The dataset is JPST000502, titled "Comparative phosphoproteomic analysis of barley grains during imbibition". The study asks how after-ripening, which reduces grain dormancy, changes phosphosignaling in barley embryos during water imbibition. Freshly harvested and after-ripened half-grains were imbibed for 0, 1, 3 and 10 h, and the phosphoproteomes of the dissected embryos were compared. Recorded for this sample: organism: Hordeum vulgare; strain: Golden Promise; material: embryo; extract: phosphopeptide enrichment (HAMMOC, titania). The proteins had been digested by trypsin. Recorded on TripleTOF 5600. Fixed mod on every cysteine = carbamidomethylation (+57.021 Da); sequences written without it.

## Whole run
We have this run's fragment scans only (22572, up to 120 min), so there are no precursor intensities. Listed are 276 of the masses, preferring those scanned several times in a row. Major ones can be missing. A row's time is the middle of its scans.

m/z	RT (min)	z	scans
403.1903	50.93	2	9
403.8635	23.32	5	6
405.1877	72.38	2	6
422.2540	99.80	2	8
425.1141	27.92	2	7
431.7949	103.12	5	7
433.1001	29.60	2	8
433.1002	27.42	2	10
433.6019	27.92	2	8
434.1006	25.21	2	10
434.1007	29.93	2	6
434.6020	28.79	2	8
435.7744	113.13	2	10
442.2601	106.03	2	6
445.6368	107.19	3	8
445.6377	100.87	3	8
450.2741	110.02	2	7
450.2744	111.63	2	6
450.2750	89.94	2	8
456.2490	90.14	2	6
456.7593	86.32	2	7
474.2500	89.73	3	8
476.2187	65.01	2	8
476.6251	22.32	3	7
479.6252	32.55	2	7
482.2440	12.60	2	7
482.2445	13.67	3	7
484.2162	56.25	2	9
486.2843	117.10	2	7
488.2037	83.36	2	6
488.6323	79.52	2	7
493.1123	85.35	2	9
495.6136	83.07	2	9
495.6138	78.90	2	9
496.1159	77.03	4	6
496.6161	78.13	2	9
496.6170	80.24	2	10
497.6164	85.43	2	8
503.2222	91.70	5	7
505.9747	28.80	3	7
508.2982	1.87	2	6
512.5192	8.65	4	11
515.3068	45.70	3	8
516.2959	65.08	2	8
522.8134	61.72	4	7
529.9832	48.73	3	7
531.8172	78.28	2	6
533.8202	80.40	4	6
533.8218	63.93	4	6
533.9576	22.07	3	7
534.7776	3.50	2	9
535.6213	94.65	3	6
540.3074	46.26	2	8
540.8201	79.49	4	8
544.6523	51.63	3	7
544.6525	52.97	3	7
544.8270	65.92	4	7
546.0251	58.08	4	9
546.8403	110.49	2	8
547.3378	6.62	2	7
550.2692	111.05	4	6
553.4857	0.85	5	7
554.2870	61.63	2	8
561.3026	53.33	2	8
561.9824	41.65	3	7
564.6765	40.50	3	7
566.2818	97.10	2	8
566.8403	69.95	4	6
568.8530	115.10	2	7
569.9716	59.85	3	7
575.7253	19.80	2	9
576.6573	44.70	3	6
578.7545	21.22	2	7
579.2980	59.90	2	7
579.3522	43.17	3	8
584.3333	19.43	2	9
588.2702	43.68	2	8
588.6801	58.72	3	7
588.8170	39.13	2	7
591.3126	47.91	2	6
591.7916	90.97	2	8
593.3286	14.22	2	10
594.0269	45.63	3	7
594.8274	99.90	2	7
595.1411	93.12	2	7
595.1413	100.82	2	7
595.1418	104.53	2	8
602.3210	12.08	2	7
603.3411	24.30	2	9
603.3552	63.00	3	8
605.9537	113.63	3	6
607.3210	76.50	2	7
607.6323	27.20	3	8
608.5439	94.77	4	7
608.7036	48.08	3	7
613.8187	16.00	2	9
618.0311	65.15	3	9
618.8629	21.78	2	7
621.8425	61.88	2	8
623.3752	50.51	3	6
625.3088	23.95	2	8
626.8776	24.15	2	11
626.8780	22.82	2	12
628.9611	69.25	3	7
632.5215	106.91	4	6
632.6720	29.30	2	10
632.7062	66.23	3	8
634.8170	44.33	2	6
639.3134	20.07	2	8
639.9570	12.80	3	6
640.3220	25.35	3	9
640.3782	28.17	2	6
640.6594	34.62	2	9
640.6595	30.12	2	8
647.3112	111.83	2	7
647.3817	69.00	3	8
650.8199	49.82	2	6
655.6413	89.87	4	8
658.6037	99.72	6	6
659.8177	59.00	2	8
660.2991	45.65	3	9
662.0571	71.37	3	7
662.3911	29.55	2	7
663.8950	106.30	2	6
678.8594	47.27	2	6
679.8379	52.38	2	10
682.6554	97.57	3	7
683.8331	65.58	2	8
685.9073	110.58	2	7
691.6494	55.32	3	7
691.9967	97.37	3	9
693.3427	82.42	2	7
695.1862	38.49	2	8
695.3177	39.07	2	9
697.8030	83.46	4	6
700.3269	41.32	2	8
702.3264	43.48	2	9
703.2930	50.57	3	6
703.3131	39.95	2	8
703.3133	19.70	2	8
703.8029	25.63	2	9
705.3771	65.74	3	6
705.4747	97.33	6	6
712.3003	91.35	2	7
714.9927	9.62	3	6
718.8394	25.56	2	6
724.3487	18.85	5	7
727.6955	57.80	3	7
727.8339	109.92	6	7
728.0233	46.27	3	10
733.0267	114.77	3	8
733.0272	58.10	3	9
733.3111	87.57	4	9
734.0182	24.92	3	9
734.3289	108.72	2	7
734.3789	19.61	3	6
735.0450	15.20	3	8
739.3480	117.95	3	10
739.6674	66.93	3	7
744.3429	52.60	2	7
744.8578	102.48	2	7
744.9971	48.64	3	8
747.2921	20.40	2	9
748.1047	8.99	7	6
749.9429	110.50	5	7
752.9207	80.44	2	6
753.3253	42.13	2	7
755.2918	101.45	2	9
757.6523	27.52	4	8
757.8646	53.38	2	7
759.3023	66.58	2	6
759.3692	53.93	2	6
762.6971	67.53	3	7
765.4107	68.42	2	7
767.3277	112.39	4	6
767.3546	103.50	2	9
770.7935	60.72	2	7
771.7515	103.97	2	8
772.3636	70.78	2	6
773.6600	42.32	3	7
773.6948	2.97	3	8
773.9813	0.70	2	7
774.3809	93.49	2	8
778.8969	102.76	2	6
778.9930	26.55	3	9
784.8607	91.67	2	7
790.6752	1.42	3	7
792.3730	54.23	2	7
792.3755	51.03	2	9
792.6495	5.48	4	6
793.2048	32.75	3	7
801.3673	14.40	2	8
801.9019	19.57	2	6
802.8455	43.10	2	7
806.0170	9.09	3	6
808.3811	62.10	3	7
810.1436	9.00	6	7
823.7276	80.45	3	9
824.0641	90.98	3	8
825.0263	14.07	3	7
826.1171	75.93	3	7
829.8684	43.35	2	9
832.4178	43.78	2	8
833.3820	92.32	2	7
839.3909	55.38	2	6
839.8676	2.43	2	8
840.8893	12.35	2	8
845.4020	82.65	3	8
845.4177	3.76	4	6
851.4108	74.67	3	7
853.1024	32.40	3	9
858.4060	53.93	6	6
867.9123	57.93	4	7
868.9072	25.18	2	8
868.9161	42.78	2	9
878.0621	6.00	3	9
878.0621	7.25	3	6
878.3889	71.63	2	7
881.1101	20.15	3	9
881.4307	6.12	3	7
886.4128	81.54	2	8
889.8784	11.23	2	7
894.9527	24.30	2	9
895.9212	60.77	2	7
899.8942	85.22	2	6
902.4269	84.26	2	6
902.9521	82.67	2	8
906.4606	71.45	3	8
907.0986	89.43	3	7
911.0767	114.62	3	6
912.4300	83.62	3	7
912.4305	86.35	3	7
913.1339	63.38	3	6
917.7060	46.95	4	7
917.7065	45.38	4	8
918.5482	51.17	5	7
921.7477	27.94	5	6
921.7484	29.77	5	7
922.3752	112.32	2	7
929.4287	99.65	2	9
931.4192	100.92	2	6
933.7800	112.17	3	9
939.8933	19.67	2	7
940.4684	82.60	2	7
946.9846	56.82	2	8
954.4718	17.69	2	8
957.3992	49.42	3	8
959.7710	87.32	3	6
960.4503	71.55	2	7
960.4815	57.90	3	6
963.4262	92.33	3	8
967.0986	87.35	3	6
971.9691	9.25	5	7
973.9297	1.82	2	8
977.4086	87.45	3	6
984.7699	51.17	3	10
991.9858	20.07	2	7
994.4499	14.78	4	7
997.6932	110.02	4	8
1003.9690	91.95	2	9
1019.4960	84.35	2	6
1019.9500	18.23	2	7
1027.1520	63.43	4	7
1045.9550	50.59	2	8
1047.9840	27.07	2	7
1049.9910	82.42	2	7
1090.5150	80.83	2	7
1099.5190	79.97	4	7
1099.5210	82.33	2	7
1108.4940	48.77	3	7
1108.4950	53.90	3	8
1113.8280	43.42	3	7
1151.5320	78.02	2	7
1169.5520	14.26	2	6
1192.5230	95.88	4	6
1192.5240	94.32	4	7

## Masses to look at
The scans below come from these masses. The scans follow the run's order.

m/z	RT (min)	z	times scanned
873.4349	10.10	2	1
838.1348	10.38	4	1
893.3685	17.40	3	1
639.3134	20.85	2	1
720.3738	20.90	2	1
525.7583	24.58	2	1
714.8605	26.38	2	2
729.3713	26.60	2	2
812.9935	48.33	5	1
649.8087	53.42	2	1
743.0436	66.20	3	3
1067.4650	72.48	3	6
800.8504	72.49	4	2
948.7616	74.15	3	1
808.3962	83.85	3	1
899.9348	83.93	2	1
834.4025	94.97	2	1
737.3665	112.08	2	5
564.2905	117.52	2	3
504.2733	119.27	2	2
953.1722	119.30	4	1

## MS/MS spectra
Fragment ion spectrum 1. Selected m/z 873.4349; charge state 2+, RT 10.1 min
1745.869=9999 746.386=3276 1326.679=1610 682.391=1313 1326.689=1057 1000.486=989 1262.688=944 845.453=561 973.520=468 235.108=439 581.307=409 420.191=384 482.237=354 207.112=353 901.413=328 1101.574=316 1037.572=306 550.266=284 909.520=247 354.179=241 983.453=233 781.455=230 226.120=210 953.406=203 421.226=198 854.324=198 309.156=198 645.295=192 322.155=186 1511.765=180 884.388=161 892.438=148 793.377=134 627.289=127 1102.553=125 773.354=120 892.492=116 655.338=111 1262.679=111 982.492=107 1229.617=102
Hits:
- SFGQPQQQVPVEVM[Oxidation]R, near certain
Assigned peaks: [(207.11, "a2"), (235.11, "b2"), (322.16, "y2"), (354.18, "internal QPQ"), (420.19, "b4"), (421.23, "y3"), (482.24, "internal QPQQ"), (550.27, "y4"), (581.31, "internal PQQQV"), (627.29, "b6-H2O"), (645.30, "b6"), (655.34, "y11-NH3^2+"), (682.39, "y6-CH4SO"), (746.39, "y6"), (773.35, "b7"), (781.46, "y7-CH4SO"), (845.45, "y7"), (884.39, "b8-NH3"), (901.41, "b8"), (909.52, "y8-CH4SO"), (973.52, "y8"), (982.49, "b9-H2O"), (983.45, "b9-NH3"), (1000.49, "b9"), (1037.57, "y9-CH4SO"), (1101.57, "y9"), (1229.62, "y10"), (1262.69, "y11-CH4SO"), (1326.68, "y11"), (1511.77, "y13"), (1745.87, "precursor")]

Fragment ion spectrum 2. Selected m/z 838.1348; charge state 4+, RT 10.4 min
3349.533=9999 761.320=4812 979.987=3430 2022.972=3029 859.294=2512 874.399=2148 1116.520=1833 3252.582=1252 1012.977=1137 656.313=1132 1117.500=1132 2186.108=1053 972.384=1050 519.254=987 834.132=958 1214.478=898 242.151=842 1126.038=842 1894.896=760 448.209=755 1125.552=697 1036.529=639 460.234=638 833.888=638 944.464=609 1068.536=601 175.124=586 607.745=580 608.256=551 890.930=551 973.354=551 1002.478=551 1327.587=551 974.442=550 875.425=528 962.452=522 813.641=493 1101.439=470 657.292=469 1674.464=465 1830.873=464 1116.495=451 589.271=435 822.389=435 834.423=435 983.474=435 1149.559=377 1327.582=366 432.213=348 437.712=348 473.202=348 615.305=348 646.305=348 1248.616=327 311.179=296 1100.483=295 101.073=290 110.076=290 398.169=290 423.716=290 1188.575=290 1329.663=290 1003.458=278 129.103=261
Hits:
- RAYS[Phospho]EGDIQNLGANNTPRPGIAGNM[Oxidation]HASGER, near certain
Assigned peaks: [(242.15, "internal IQ"), (437.71, "b8-H3PO4^2+"), (448.21, "y4"), (460.23, "b4-H3PO4"), (519.25, "y5"), (589.27, "b5-H3PO4"), (607.75, "b10^2+"), (615.31, "b11-H3PO4^2+"), (646.31, "b6-H3PO4"), (656.31, "y6"), (761.32, "b7-H3PO4"), (813.64, "precursor-H3PO4^4+"), (833.89, "precursor-NH3^4+"), (834.13, "precursor-NH3^4+ 13C"), (859.29, "b7"), (874.40, "b8-H3PO4"), (890.93, "y17^2+"), (972.38, "b8"), (983.47, "y19^2+"), (1002.48, "b9-H3PO4"), (1003.46, "y20-NH3^2+"), (1036.53, "y21-CH4SO^2+"), (1068.54, "y21^2+"), (1116.50, "b10-H3PO4"), (1116.52, "y22-H2O^2+"), (1125.55, "y22^2+"), (1188.58, "b22^2+"), (1214.48, "b10"), (1248.62, "y13-CH4SO"), (1327.58, "b11"), (1894.90, "y18"), (2022.97, "y20"), (3349.53, "precursor")]

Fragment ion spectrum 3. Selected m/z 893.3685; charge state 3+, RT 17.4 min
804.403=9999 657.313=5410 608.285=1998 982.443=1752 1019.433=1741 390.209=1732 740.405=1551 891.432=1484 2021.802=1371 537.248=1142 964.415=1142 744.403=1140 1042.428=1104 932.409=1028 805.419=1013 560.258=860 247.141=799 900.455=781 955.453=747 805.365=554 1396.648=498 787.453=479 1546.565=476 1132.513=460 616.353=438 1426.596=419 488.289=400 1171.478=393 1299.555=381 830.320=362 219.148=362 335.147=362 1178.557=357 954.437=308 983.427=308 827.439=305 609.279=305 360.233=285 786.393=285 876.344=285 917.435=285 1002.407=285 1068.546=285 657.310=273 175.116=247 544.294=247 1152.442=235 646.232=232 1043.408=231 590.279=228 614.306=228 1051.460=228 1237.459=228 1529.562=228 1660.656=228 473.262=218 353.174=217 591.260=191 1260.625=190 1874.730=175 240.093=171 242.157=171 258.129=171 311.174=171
Hits:
- GGCEELLHDCCSQLSQM[Oxidation]PPQCR, very likely
Assigned peaks: [(175.12, "y1"), (335.15, "y2"), (560.26, "y4"), (657.31, "y5"), (830.32, "b14^2+"), (932.41, "y7"), (1002.41, "y8-NH3"), (1019.43, "y8"), (1132.51, "y9"), (1529.56, "b13-NH3"), (1546.57, "b13"), (1874.73, "b16"), (2021.80, "b17")]

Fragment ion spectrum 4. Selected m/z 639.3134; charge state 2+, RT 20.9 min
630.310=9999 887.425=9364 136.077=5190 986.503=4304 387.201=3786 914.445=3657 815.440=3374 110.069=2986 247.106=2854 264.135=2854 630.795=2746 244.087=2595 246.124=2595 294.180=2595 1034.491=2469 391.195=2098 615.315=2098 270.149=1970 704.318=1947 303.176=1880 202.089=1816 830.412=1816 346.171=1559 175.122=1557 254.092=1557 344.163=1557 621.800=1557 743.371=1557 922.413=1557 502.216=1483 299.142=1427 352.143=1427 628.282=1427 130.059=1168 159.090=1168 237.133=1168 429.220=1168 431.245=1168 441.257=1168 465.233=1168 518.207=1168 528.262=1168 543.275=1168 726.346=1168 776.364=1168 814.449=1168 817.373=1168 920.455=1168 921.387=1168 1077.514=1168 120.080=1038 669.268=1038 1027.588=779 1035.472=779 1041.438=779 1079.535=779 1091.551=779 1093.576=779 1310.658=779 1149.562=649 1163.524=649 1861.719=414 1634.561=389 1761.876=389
Hits:
- QYVGSQSSFFK, near certain
Assigned peaks: [(120.08, "immonium F"), (136.08, "immonium Y"), (264.14, "a2"), (294.18, "y2"), (391.20, "b3"), (441.26, "y3"), (615.32, "y5"), (630.31, "precursor-H2O^2+"), (630.80, "precursor-NH3^2+"), (726.35, "y6-NH3"), (743.37, "y6"), (830.41, "y7"), (887.43, "y8"), (986.50, "y9"), (1149.56, "y10")]

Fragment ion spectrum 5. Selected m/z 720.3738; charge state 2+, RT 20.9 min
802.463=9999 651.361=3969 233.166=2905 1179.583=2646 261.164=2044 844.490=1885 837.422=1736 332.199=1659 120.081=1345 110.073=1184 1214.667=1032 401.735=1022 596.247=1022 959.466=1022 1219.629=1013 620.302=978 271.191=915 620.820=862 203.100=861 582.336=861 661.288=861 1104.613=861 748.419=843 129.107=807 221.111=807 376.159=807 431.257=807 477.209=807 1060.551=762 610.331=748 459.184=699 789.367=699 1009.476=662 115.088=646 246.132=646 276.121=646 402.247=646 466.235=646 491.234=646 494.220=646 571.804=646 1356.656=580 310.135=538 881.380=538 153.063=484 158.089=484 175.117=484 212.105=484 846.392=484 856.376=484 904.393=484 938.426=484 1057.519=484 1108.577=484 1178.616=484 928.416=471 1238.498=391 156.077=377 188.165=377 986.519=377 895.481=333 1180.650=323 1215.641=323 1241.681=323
Hits:
- FLAVKPSTPYDTT, near certain
Assigned peaks: [(120.08, "immonium F"), (203.10, "y2-H2O"), (221.11, "y2"), (233.17, "a2"), (261.16, "b2"), (332.20, "b3"), (596.25, "y5"), (610.33, "b11^2+"), (844.49, "b8"), (881.38, "y8"), (1009.48, "y9"), (1104.61, "b10"), (1179.58, "y11"), (1219.63, "b11")]

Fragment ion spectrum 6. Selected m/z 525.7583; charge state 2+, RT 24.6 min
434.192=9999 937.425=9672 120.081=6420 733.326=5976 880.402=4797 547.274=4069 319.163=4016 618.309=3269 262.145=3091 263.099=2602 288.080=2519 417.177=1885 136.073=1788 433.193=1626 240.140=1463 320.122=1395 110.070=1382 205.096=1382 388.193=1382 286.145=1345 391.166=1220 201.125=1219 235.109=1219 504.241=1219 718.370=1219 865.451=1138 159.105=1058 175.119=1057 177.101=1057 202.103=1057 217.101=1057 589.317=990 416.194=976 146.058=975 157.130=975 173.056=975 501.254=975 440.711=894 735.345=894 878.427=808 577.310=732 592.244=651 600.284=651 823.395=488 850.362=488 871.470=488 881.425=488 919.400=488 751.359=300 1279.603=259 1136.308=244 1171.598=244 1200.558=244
Hits:
- LGFDALN[Deamidated]GDK, near certain
Assigned peaks: [(120.08, "immonium F"), (173.06, "internal N[Deamidated]G"), (177.10, "internal GF-CO"), (205.10, "internal GF"), (288.08, "internal N[Deamidated]GD"), (319.16, "y3"), (320.12, "internal GFD"), (434.19, "y4"), (440.71, "y8^2+"), (504.24, "b5"), (547.27, "y5"), (618.31, "y6"), (733.33, "y7"), (880.40, "y8"), (919.40, "y9-H2O"), (937.43, "y9")]

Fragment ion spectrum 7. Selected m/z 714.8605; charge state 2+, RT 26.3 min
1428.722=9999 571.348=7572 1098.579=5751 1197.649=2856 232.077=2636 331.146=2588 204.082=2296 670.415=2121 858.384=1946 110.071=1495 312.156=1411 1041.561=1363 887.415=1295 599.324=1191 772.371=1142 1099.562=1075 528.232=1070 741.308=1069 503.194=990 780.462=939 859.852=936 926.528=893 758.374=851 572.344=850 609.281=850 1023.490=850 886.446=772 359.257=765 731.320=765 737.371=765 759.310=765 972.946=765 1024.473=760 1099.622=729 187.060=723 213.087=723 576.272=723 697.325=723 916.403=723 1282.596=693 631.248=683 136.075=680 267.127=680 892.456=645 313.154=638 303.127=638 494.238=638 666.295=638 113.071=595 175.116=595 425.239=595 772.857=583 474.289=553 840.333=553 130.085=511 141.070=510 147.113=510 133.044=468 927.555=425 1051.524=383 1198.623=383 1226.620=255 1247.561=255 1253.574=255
Hits:
- CAVGDQQVPDVLK, near certain
Assigned peaks: [(130.09, "y1-NH3"), (133.04, "a1"), (147.11, "y1"), (204.08, "a2"), (213.09, "internal PD"), (232.08, "b2"), (312.16, "internal VPD"), (331.15, "b3"), (425.24, "internal PDVL"), (474.29, "y4"), (503.19, "b5"), (571.35, "y5"), (599.32, "y11^2+"), (631.25, "b6"), (670.42, "y6"), (731.32, "a7"), (741.31, "b7-H2O"), (759.31, "b7"), (780.46, "y7-H2O"), (858.38, "b8"), (926.53, "y8"), (1041.56, "y9"), (1098.58, "y10"), (1197.65, "y11"), (1282.60, "b12"), (1428.72, "precursor")]

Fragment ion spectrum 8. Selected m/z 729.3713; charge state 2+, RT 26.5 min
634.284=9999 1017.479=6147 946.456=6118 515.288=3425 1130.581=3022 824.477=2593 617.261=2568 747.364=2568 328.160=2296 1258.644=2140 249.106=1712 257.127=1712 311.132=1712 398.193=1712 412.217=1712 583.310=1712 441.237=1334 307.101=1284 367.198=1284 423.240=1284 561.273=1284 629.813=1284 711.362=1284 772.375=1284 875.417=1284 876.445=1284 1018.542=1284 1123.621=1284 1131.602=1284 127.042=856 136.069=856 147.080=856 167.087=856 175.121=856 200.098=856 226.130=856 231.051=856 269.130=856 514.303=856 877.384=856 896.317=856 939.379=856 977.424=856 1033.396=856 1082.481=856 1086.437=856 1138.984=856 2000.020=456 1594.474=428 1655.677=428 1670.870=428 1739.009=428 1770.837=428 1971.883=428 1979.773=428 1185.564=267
Hits:
- AQQLAAQLPAMCR, near certain
Assigned peaks: [(175.12, "y1"), (311.13, "b3-NH3"), (328.16, "b3"), (423.24, "b4-H2O"), (441.24, "b4"), (583.31, "b6"), (617.26, "y5-NH3"), (629.81, "y11^2+"), (634.28, "y5"), (747.36, "y6"), (824.48, "b8"), (875.42, "y7"), (946.46, "y8"), (1017.48, "y9"), (1130.58, "y10"), (1258.64, "y11")]

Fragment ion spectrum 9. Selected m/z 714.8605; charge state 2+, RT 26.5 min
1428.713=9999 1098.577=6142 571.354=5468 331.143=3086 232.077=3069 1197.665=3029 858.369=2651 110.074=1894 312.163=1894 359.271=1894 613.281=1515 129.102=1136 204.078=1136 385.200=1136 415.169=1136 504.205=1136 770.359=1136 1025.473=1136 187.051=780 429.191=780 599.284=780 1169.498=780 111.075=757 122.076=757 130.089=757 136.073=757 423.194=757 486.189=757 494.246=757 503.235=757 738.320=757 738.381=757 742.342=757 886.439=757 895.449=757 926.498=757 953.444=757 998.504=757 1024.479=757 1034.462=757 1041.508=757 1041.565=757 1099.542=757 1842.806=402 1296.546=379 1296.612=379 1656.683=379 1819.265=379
The same precursor as scan 7 and at about the same time. The peaks in common include that scan's b2, b3, b8, y5, y9, y10 and y11.
Hits:
- CAVGDQQVPDVLK, very likely
Assigned peaks: [(129.10, "y1-H2O"), (130.09, "y1-NH3"), (204.08, "a2"), (232.08, "b2"), (331.14, "b3"), (359.27, "y3"), (571.35, "y5"), (858.37, "b8"), (1041.57, "y9"), (1098.58, "y10"), (1197.67, "y11")]

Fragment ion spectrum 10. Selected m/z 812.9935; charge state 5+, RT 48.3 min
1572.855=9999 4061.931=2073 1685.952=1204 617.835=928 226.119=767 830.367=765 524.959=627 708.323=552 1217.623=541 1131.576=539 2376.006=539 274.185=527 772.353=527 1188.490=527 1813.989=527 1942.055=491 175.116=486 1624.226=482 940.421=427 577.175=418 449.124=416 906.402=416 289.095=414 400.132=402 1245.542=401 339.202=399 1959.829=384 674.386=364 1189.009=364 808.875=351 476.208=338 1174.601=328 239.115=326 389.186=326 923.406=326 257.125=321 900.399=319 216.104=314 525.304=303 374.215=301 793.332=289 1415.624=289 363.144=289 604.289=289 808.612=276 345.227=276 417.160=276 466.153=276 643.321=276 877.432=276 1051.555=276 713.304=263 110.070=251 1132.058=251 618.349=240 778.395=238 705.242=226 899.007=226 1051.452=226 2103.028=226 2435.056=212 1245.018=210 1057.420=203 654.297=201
Hits:
- SQM[Oxidation]LQQSSCHVLQQQCCQQLPQIPEQIRHEAVR, toss-up
- SQM[Oxidation]LQQSSCHVLQQQCCQQLPQIPEQLRHEAVR, toss-up
Assigned peaks under the best match: [(110.07, "immonium H"), (175.12, "y1"), (226.12, "internal PQ"), (257.13, "internal QQ"), (274.19, "y2"), (289.10, "internal QC"), (339.20, "internal QLP"), (345.23, "y3"), (389.19, "internal QM[Oxidation]L"), (449.12, "internal QCC"), (476.21, "b4"), (524.96, "y13^3+"), (617.84, "y10^2+"), (674.39, "y11^2+"), (708.32, "b12^2+"), (772.35, "b13^2+"), (899.01, "y15-NH3^2+"), (900.40, "b15^2+"), (906.40, "b8"), (1051.45, "b17-H2O^2+"), (1051.56, "y17^2+"), (1131.58, "y18^2+"), (1188.49, "b19^2+"), (1217.62, "y10-NH3"), (1415.62, "b12"), (1572.86, "y13"), (1685.95, "y14"), (1813.99, "y15"), (1942.06, "y16"), (1959.83, "b16"), (2376.01, "b19")]

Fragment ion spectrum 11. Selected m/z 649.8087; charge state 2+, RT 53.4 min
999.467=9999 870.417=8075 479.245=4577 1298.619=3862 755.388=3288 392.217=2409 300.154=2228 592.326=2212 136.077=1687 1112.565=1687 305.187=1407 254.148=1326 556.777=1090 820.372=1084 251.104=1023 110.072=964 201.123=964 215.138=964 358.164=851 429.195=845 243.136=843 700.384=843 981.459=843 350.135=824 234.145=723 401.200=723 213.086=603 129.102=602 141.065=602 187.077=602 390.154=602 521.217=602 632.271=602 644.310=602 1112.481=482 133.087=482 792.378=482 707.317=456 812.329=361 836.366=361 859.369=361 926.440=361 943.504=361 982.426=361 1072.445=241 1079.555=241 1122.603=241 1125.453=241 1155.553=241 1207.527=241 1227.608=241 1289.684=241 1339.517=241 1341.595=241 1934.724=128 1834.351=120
Hits:
- ADIEDYLSSASK, near certain
Assigned peaks: [(129.10, "y1-H2O"), (136.08, "immonium Y"), (201.12, "internal LS"), (215.14, "internal IE-CO"), (234.15, "y2"), (243.14, "internal IE"), (300.15, "b3"), (305.19, "y3"), (392.22, "y4"), (401.20, "a4"), (429.20, "b4"), (479.25, "y5"), (556.78, "y10^2+"), (592.33, "y6"), (755.39, "y7"), (792.38, "a7"), (820.37, "b7"), (870.42, "y8"), (981.46, "y9-H2O"), (982.43, "y9-NH3"), (999.47, "y9"), (1112.57, "y10"), (1298.62, "precursor")]

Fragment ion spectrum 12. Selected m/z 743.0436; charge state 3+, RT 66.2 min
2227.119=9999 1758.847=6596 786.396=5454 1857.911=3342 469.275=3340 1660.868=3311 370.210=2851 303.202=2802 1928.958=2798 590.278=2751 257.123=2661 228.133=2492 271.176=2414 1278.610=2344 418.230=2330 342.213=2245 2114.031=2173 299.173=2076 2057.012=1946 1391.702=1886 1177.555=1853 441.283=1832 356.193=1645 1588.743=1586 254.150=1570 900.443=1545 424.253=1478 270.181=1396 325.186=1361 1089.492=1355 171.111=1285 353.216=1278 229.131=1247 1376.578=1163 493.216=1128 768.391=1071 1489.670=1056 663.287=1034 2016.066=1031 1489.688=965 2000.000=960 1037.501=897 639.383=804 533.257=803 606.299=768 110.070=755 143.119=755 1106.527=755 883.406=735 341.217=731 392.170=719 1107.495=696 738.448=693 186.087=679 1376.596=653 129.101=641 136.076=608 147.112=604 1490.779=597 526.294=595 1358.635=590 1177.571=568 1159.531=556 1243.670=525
Hits:
- LGGAAVGLVIT[Phospho]ASHNPVGDNGVK isolated at M+1, likely
Assigned peaks: [(110.07, "immonium H"), (129.10, "y1-H2O"), (143.12, "a2"), (147.11, "y1"), (171.11, "b2"), (186.09, "internal GGA"), (228.13, "b3"), (254.15, "internal PVG"), (257.12, "internal GGAA"), (270.18, "internal VGL"), (271.18, "a4"), (299.17, "b4"), (303.20, "y3"), (341.22, "internal AVGL"), (342.21, "a5"), (370.21, "b5"), (441.28, "a6"), (469.28, "b6"), (526.29, "b7"), (639.38, "b8"), (738.45, "b9"), (768.39, "y8-NH3"), (1106.53, "y11-NH3"), (1177.56, "y12-NH3")]

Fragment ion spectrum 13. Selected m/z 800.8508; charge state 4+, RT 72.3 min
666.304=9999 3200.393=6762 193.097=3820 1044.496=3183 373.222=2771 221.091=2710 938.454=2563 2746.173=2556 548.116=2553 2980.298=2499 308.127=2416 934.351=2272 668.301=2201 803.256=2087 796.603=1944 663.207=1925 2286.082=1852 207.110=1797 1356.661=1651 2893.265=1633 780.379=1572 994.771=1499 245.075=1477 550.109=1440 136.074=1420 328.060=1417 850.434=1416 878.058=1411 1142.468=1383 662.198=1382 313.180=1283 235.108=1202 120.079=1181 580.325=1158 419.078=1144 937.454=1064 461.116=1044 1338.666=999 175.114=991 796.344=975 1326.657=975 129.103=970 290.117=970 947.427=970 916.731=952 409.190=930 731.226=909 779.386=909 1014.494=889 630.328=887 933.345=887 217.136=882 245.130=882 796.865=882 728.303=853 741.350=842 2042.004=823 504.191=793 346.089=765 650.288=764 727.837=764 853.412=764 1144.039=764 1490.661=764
Hits:
- GYSFDDDDPFGTGPFKPSKPSTETSS[Phospho]PTR, likely
- GYSFDDDDPFGTGPFKPSKPSTETS[Phospho]SPTR, long shot
- GYSFDDDDPFGTGPFKPSKPSTET[Phospho]SSPTR, long shot
Assigned peaks under the best match: [(120.08, "immonium F"), (136.07, "immonium Y"), (193.10, "a2"), (221.09, "b2"), (290.12, "b3-H2O"), (308.13, "b3"), (346.09, "internal DDD"), (373.22, "y3"), (461.12, "internal DDDD"), (630.33, "y6-H3PO4"), (727.84, "y13^2+"), (728.30, "y6"), (796.34, "precursor-H2O^4+"), (796.60, "precursor-NH3^4+"), (947.43, "y9-H3PO4"), (1044.50, "y10-H3PO4"), (1142.47, "y10"), (1356.66, "y13-H3PO4"), (1490.66, "y27^2+"), (2286.08, "y21"), (2746.17, "y25"), (2893.27, "y26"), (2980.30, "y27"), (3200.39, "precursor")]

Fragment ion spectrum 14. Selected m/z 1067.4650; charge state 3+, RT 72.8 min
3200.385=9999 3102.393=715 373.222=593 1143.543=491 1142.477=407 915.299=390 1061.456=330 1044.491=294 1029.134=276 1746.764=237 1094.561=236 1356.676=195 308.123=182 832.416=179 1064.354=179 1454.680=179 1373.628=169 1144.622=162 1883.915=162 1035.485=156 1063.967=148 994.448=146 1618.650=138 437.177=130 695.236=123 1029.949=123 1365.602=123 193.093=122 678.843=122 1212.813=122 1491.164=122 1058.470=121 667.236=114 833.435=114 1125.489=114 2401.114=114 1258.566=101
Hits:
- GYSFDDDDPFGTGPFKPSKPSTETSS[Phospho]PTR, likely
- GYSFDDDDPFGTGPFKPSKPSTET[Phospho]SSPTR, long shot
- GYSFDDDDPFGTGPFKPSKPSTETS[Phospho]SPTR, long shot
- GYSFDDDDPFGTGPFKPSKPS[Phospho]TETSSPTR, long shot
Assigned peaks under the best match: [(193.09, "a2"), (308.12, "b3"), (373.22, "y3"), (437.18, "b4-H2O"), (667.24, "b6-H2O"), (678.84, "y13-H3PO4^2+"), (915.30, "b8"), (1029.95, "b19^2+"), (1044.49, "y10-H3PO4"), (1061.46, "precursor-H2O^3+"), (1094.56, "y21-H3PO4^2+"), (1142.48, "y10"), (1143.54, "y21^2+"), (1258.57, "y23^2+"), (1356.68, "y13-H3PO4"), (1365.60, "b26-H3PO4^2+"), (1454.68, "y13"), (1618.65, "b15"), (1883.92, "y17"), (2401.11, "y22"), (3200.39, "precursor")]

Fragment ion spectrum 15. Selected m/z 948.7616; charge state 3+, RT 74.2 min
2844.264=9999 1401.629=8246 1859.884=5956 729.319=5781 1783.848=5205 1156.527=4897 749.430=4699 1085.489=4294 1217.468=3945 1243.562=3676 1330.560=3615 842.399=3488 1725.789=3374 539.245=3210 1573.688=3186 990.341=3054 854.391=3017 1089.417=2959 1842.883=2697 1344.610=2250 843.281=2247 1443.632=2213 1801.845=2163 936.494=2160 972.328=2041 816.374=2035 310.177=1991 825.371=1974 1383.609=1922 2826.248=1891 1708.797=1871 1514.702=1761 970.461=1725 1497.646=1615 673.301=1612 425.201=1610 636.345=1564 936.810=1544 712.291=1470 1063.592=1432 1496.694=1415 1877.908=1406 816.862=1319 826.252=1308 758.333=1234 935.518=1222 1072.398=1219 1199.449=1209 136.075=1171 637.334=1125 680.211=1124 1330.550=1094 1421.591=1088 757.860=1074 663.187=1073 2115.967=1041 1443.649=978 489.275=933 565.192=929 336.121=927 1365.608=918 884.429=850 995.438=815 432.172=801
Hits:
- DGYNDDYFVQILGTSADQLW[Trp->Kynurenin]NDYK, very likely
Assigned peaks: [(136.08, "immonium Y"), (310.18, "y2"), (336.12, "b3"), (425.20, "y3"), (539.25, "y4"), (565.19, "b5"), (663.19, "b6-NH3"), (680.21, "b6"), (712.29, "y5-NH3"), (729.32, "y5"), (757.86, "y13^2+"), (825.37, "y6-NH3"), (826.25, "b7-NH3"), (842.40, "y6"), (843.28, "b7"), (970.46, "y7"), (972.33, "b8-H2O"), (990.34, "b8"), (1072.40, "b9-NH3"), (1085.49, "y8"), (1089.42, "b9"), (1156.53, "y9"), (1199.45, "b10-H2O"), (1217.47, "b10"), (1243.56, "y10"), (1330.56, "b11"), (1344.61, "y11"), (1383.61, "y12-H2O"), (1401.63, "y12"), (1443.65, "b12"), (1496.69, "y13-H2O"), (1514.70, "y13"), (2115.97, "b19"), (2844.26, "precursor")]

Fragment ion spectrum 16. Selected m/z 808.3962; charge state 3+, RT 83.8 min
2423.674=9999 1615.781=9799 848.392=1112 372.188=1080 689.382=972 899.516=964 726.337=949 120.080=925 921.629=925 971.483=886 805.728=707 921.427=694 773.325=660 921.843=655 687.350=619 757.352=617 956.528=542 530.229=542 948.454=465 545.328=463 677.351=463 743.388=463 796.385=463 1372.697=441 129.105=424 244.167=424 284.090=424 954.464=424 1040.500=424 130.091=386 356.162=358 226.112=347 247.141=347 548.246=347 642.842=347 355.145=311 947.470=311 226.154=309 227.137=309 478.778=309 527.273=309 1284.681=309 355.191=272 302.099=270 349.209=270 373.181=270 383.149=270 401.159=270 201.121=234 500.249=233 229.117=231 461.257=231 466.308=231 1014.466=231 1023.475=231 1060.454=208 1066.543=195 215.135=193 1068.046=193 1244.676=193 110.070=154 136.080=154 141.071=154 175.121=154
Hits:
- DLPNGLM[Oxidation]TIS[Phospho]PGSSGPLGSPVTTK isolated at M+1, very likely
Assigned peaks: [(201.12, "a2"), (229.12, "b2"), (349.21, "y3"), (478.78, "y10^2+"), (545.33, "y5"), (642.84, "y14^2+"), (677.35, "y15-H3PO4^2+"), (689.38, "y7"), (726.34, "y15^2+"), (757.35, "b7"), (899.52, "y9"), (954.46, "b9-NH3"), (956.53, "y10"), (971.48, "b9"), (1040.50, "b10-H3PO4"), (1284.68, "y14")]

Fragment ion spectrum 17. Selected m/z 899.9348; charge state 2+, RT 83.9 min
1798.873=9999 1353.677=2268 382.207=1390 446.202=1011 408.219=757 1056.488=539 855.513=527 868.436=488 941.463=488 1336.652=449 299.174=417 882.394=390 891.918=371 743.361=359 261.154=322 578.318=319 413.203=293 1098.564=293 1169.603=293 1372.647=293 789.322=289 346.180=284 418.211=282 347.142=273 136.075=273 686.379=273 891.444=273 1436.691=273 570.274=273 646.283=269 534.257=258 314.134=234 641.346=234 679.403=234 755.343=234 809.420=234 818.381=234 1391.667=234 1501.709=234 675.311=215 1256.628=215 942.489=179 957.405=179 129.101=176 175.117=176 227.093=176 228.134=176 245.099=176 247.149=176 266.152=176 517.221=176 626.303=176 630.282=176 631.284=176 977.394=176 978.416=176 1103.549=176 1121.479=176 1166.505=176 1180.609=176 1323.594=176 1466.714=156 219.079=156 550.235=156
Hits:
- VGAAM[Oxidation]PSLDFDTAVFNK, near certain
Assigned peaks: [(129.10, "a2"), (228.13, "b3"), (261.15, "y2"), (299.17, "b4"), (382.21, "b5-CH4SO"), (408.22, "y3"), (413.20, "internal PSLD"), (418.21, "a5"), (446.20, "b5"), (578.32, "y5"), (630.28, "b7"), (743.36, "b8"), (941.46, "y8"), (1056.49, "y9"), (1169.60, "y10"), (1256.63, "y11"), (1336.65, "y12-NH3"), (1353.68, "y12"), (1391.67, "b14"), (1436.69, "y13-CH4SO")]

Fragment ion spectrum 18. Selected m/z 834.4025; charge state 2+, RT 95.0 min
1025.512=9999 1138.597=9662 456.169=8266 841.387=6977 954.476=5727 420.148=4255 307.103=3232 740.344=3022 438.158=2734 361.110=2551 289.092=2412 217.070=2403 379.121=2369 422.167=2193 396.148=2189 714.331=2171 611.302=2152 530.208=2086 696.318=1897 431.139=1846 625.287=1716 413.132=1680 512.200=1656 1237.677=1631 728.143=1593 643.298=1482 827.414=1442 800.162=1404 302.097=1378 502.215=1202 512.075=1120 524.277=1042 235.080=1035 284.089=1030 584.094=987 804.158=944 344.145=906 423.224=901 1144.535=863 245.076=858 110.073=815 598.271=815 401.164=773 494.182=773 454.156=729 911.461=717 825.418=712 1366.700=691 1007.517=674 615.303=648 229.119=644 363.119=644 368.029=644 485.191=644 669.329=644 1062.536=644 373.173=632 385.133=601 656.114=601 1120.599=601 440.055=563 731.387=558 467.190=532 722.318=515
Hits:
- EGDEVLALTESTFEK, near certain
Assigned peaks: [(229.12, "internal EV"), (245.08, "internal DE"), (284.09, "b3-H2O"), (302.10, "b3"), (344.15, "internal DEV"), (401.16, "internal GDEV"), (413.13, "b4-H2O"), (423.22, "y3"), (431.14, "b4"), (502.22, "a5"), (512.20, "b5-H2O"), (530.21, "b5"), (611.30, "y5"), (625.29, "b6-H2O"), (643.30, "b6"), (696.32, "b7-H2O"), (714.33, "b7"), (740.34, "y6"), (827.41, "b8"), (841.39, "y7"), (954.48, "y8"), (1025.51, "y9"), (1138.60, "y10"), (1144.54, "b11"), (1366.70, "y12")]

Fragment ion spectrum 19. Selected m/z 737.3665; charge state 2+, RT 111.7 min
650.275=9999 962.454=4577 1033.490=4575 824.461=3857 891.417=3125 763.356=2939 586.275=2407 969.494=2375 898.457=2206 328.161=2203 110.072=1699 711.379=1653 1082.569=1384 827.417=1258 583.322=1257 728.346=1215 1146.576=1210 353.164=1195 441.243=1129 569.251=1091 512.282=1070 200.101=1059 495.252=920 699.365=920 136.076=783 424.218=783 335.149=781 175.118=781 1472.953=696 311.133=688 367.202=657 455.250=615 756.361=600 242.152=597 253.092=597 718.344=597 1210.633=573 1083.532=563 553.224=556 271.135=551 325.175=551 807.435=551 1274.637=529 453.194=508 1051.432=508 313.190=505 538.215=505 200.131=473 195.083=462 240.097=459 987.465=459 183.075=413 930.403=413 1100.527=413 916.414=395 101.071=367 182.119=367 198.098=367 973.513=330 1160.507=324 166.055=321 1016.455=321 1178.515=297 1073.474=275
Relative to scan 8, this peptide measures about 15.99 Da heavier. Recurring here: that scan's b3, b4, b6, b8 and y1. Moved by the same mass: scan 8's y5 to 650.28, y6 to 763.36, y7 to 891.42, y8 to 962.45, y9 to 1033.49.
Hits:
- AQQLAAQLPAM[Oxidation]CR, near certain
Assigned peaks: [(101.07, "immonium Q"), (175.12, "y1"), (183.08, "b2-NH3"), (200.10, "b2"), (242.15, "internal QL"), (311.13, "b3-NH3"), (328.16, "b3"), (335.15, "y2"), (424.22, "b4-NH3"), (441.24, "b4"), (495.25, "b5-NH3"), (512.28, "b5"), (553.22, "y4"), (583.32, "b6"), (586.28, "y5-CH4SO"), (650.28, "y5"), (711.38, "b7"), (763.36, "y6"), (807.44, "b8-NH3"), (824.46, "b8"), (827.42, "y7-CH4SO"), (891.42, "y7"), (898.46, "y8-CH4SO"), (962.45, "y8"), (969.49, "y9-CH4SO"), (1016.46, "y9-NH3"), (1033.49, "y9"), (1146.58, "y10"), (1210.63, "y11-CH4SO"), (1274.64, "y11")]

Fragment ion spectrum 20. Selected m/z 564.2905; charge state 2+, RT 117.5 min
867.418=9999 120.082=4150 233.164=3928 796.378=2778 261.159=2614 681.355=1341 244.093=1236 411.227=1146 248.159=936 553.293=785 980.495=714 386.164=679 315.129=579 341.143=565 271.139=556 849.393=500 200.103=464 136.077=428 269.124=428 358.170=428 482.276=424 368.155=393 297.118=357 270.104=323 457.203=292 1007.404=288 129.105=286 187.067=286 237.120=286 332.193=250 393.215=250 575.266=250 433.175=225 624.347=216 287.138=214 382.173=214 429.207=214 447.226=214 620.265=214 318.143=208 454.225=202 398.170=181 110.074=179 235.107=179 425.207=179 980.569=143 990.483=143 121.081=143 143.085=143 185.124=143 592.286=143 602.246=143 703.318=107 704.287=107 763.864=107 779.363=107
Hits:
- FLADGAAAYTK, near certain
Assigned peaks: [(120.08, "immonium F"), (136.08, "immonium Y"), (200.10, "internal GAA"), (233.16, "a2"), (235.11, "internal AY"), (244.09, "internal ADG"), (248.16, "y2"), (261.16, "b2"), (271.14, "internal GAAA"), (315.13, "internal ADGA"), (332.19, "b3"), (393.22, "y3-H2O"), (411.23, "y3"), (425.21, "y9-H2O^2+"), (429.21, "b4-H2O"), (447.23, "b4"), (553.29, "y5"), (624.35, "y6"), (681.36, "y7"), (779.36, "y8-NH3"), (796.38, "y8"), (849.39, "y9-H2O"), (867.42, "y9"), (980.50, "y10")]

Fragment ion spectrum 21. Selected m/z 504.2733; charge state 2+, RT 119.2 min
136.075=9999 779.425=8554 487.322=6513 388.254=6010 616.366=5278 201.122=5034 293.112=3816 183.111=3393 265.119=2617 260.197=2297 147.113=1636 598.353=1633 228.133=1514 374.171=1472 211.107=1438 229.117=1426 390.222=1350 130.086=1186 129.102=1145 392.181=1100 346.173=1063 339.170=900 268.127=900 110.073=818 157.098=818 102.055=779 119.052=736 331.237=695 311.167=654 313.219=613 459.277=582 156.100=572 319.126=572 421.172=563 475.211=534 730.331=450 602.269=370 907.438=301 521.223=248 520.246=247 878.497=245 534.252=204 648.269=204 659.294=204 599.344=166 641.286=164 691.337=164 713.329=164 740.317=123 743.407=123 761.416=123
Hits:
- EVYEVGALK, near certain
Assigned peaks: [(102.06, "a1"), (129.10, "y1-H2O"), (130.09, "y1-NH3"), (136.08, "immonium Y"), (147.11, "y1"), (157.10, "internal VG"), (201.12, "a2"), (211.11, "b2-H2O"), (228.13, "internal VGA"), (229.12, "b2"), (260.20, "y2"), (265.12, "internal YE-CO"), (293.11, "internal YE"), (331.24, "y3"), (374.17, "b3-H2O"), (388.25, "y4"), (390.22, "y7^2+"), (392.18, "b3"), (487.32, "y5"), (521.22, "b4"), (598.35, "y6-H2O"), (599.34, "y6-NH3"), (616.37, "y6"), (659.29, "b6-H2O"), (730.33, "b7-H2O"), (761.42, "y7-H2O"), (779.43, "y7"), (878.50, "y8")]

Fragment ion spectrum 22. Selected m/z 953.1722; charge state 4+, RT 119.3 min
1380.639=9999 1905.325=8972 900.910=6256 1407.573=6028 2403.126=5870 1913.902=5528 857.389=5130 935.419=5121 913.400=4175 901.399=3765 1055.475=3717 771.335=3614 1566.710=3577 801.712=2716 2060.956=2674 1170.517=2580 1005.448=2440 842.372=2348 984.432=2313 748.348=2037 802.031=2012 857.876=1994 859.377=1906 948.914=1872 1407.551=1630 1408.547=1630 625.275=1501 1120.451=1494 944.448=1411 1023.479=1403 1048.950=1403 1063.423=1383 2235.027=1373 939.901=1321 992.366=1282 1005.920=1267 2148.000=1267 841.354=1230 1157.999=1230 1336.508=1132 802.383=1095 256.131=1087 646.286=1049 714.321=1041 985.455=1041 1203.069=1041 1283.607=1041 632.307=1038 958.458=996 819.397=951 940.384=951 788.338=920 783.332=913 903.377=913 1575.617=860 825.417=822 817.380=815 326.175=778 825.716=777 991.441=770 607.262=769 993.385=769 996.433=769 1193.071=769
Hits:
- FHS[Phospho]PSSPTAAGSEAPASSFLSFADPLDAAAAGGGHGACR, likely
- FHSPSS[Phospho]PTAAGSEAPASSFLSFADPLDAAAAGGGHGACR, long shot
- FHSPS[Phospho]SPTAAGSEAPASSFLSFADPLDAAAAGGGHGACR, long shot
Assigned peaks under the best match: [(256.13, "internal PAS"), (625.28, "b6-H3PO4"), (714.32, "y7"), (748.35, "y16^2+"), (771.34, "y8"), (788.34, "b16^2+"), (801.71, "y25^3+"), (842.37, "y9"), (857.39, "y18^2+"), (900.91, "y19^2+"), (913.40, "y10"), (939.90, "b19-H2O^2+"), (948.91, "precursor-NH3^4+"), (984.43, "y11"), (996.43, "b20-H2O^2+"), (1005.45, "b20^2+"), (1048.95, "b21^2+"), (1055.48, "y12"), (1063.42, "b10"), (1120.45, "b11"), (1158.00, "b23^2+"), (1170.52, "y13"), (1193.07, "y25-H2O^2+"), (1283.61, "y14"), (1336.51, "b13"), (1380.64, "y15"), (1407.55, "b14"), (1408.55, "b14 13C"), (1566.71, "y17"), (1575.62, "b16"), (1913.90, "y20"), (2060.96, "y21"), (2148.00, "y22"), (2235.03, "y23"), (2403.13, "y25")]

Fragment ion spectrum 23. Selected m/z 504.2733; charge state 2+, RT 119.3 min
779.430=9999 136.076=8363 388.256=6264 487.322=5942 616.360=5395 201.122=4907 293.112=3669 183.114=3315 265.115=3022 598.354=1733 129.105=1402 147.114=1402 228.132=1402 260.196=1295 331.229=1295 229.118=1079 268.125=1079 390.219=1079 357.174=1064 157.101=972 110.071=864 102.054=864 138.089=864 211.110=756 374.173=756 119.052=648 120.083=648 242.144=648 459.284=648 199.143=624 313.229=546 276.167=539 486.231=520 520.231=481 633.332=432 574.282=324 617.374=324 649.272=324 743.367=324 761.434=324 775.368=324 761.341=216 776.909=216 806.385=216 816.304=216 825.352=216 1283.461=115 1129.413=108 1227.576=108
The same precursor as scan 21 and at about the same time. Shared peaks include scan 21's y1, y2, y3, y4, y5, y6, y7 and y7^2+.
Hits:
- EVYEVGALK, near certain
Assigned peaks: [(102.05, "a1"), (136.08, "immonium Y"), (147.11, "y1"), (201.12, "a2"), (211.11, "b2-H2O"), (228.13, "internal VGA"), (229.12, "b2"), (260.20, "y2"), (293.11, "internal YE"), (331.23, "y3"), (357.17, "internal EVGA"), (374.17, "b3-H2O"), (388.26, "y4"), (390.22, "y7^2+"), (487.32, "y5"), (598.35, "y6-H2O"), (616.36, "y6"), (779.43, "y7")]

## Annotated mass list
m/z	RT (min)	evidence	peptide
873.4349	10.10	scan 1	SFGQPQQQVPVEVM[Oxidation]R
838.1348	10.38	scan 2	RAYS[Phospho]EGDIQNLGANNTPRPGIAGNM[Oxidation]HASGER
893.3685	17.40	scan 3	GGCEELLHDCCSQLSQM[Oxidation]PPQCR
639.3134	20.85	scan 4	QYVGSQSSFFK
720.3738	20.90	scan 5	FLAVKPSTPYDTT
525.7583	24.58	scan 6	LGFDALN[Deamidated]GDK
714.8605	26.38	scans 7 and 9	CAVGDQQVPDVLK
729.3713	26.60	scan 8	AQQLAAQLPAMCR
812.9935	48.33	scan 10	SQM[Oxidation]LQQSSCHVLQQQCCQQLPQIPEQIRHEAVR (I or L uncertain)
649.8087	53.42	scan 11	ADIEDYLSSASK
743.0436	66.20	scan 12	LGGAAVGLVIT[Phospho]ASHNPVGDNGVK isolated at M+1 (uncertain)
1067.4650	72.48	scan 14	GYSFDDDDPFGTGPFKPSKPSTETSS[Phospho]PTR (site uncertain)
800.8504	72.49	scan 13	GYSFDDDDPFGTGPFKPSKPSTETSS[Phospho]PTR (site uncertain)
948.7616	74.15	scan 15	DGYNDDYFVQILGTSADQLW[Trp->Kynurenin]NDYK
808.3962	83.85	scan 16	DLPNGLM[Oxidation]TIS[Phospho]PGSSGPLGSPVTTK isolated at M+1
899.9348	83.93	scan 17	VGAAM[Oxidation]PSLDFDTAVFNK
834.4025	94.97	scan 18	EGDEVLALTESTFEK
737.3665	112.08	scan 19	AQQLAAQLPAM[Oxidation]CR
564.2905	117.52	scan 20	FLADGAAAYTK
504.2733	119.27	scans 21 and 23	EVYEVGALK
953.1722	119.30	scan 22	FHS[Phospho]PSSPTAAGSEAPASSFLSFADPLDAAAAGGGHGACR (site uncertain)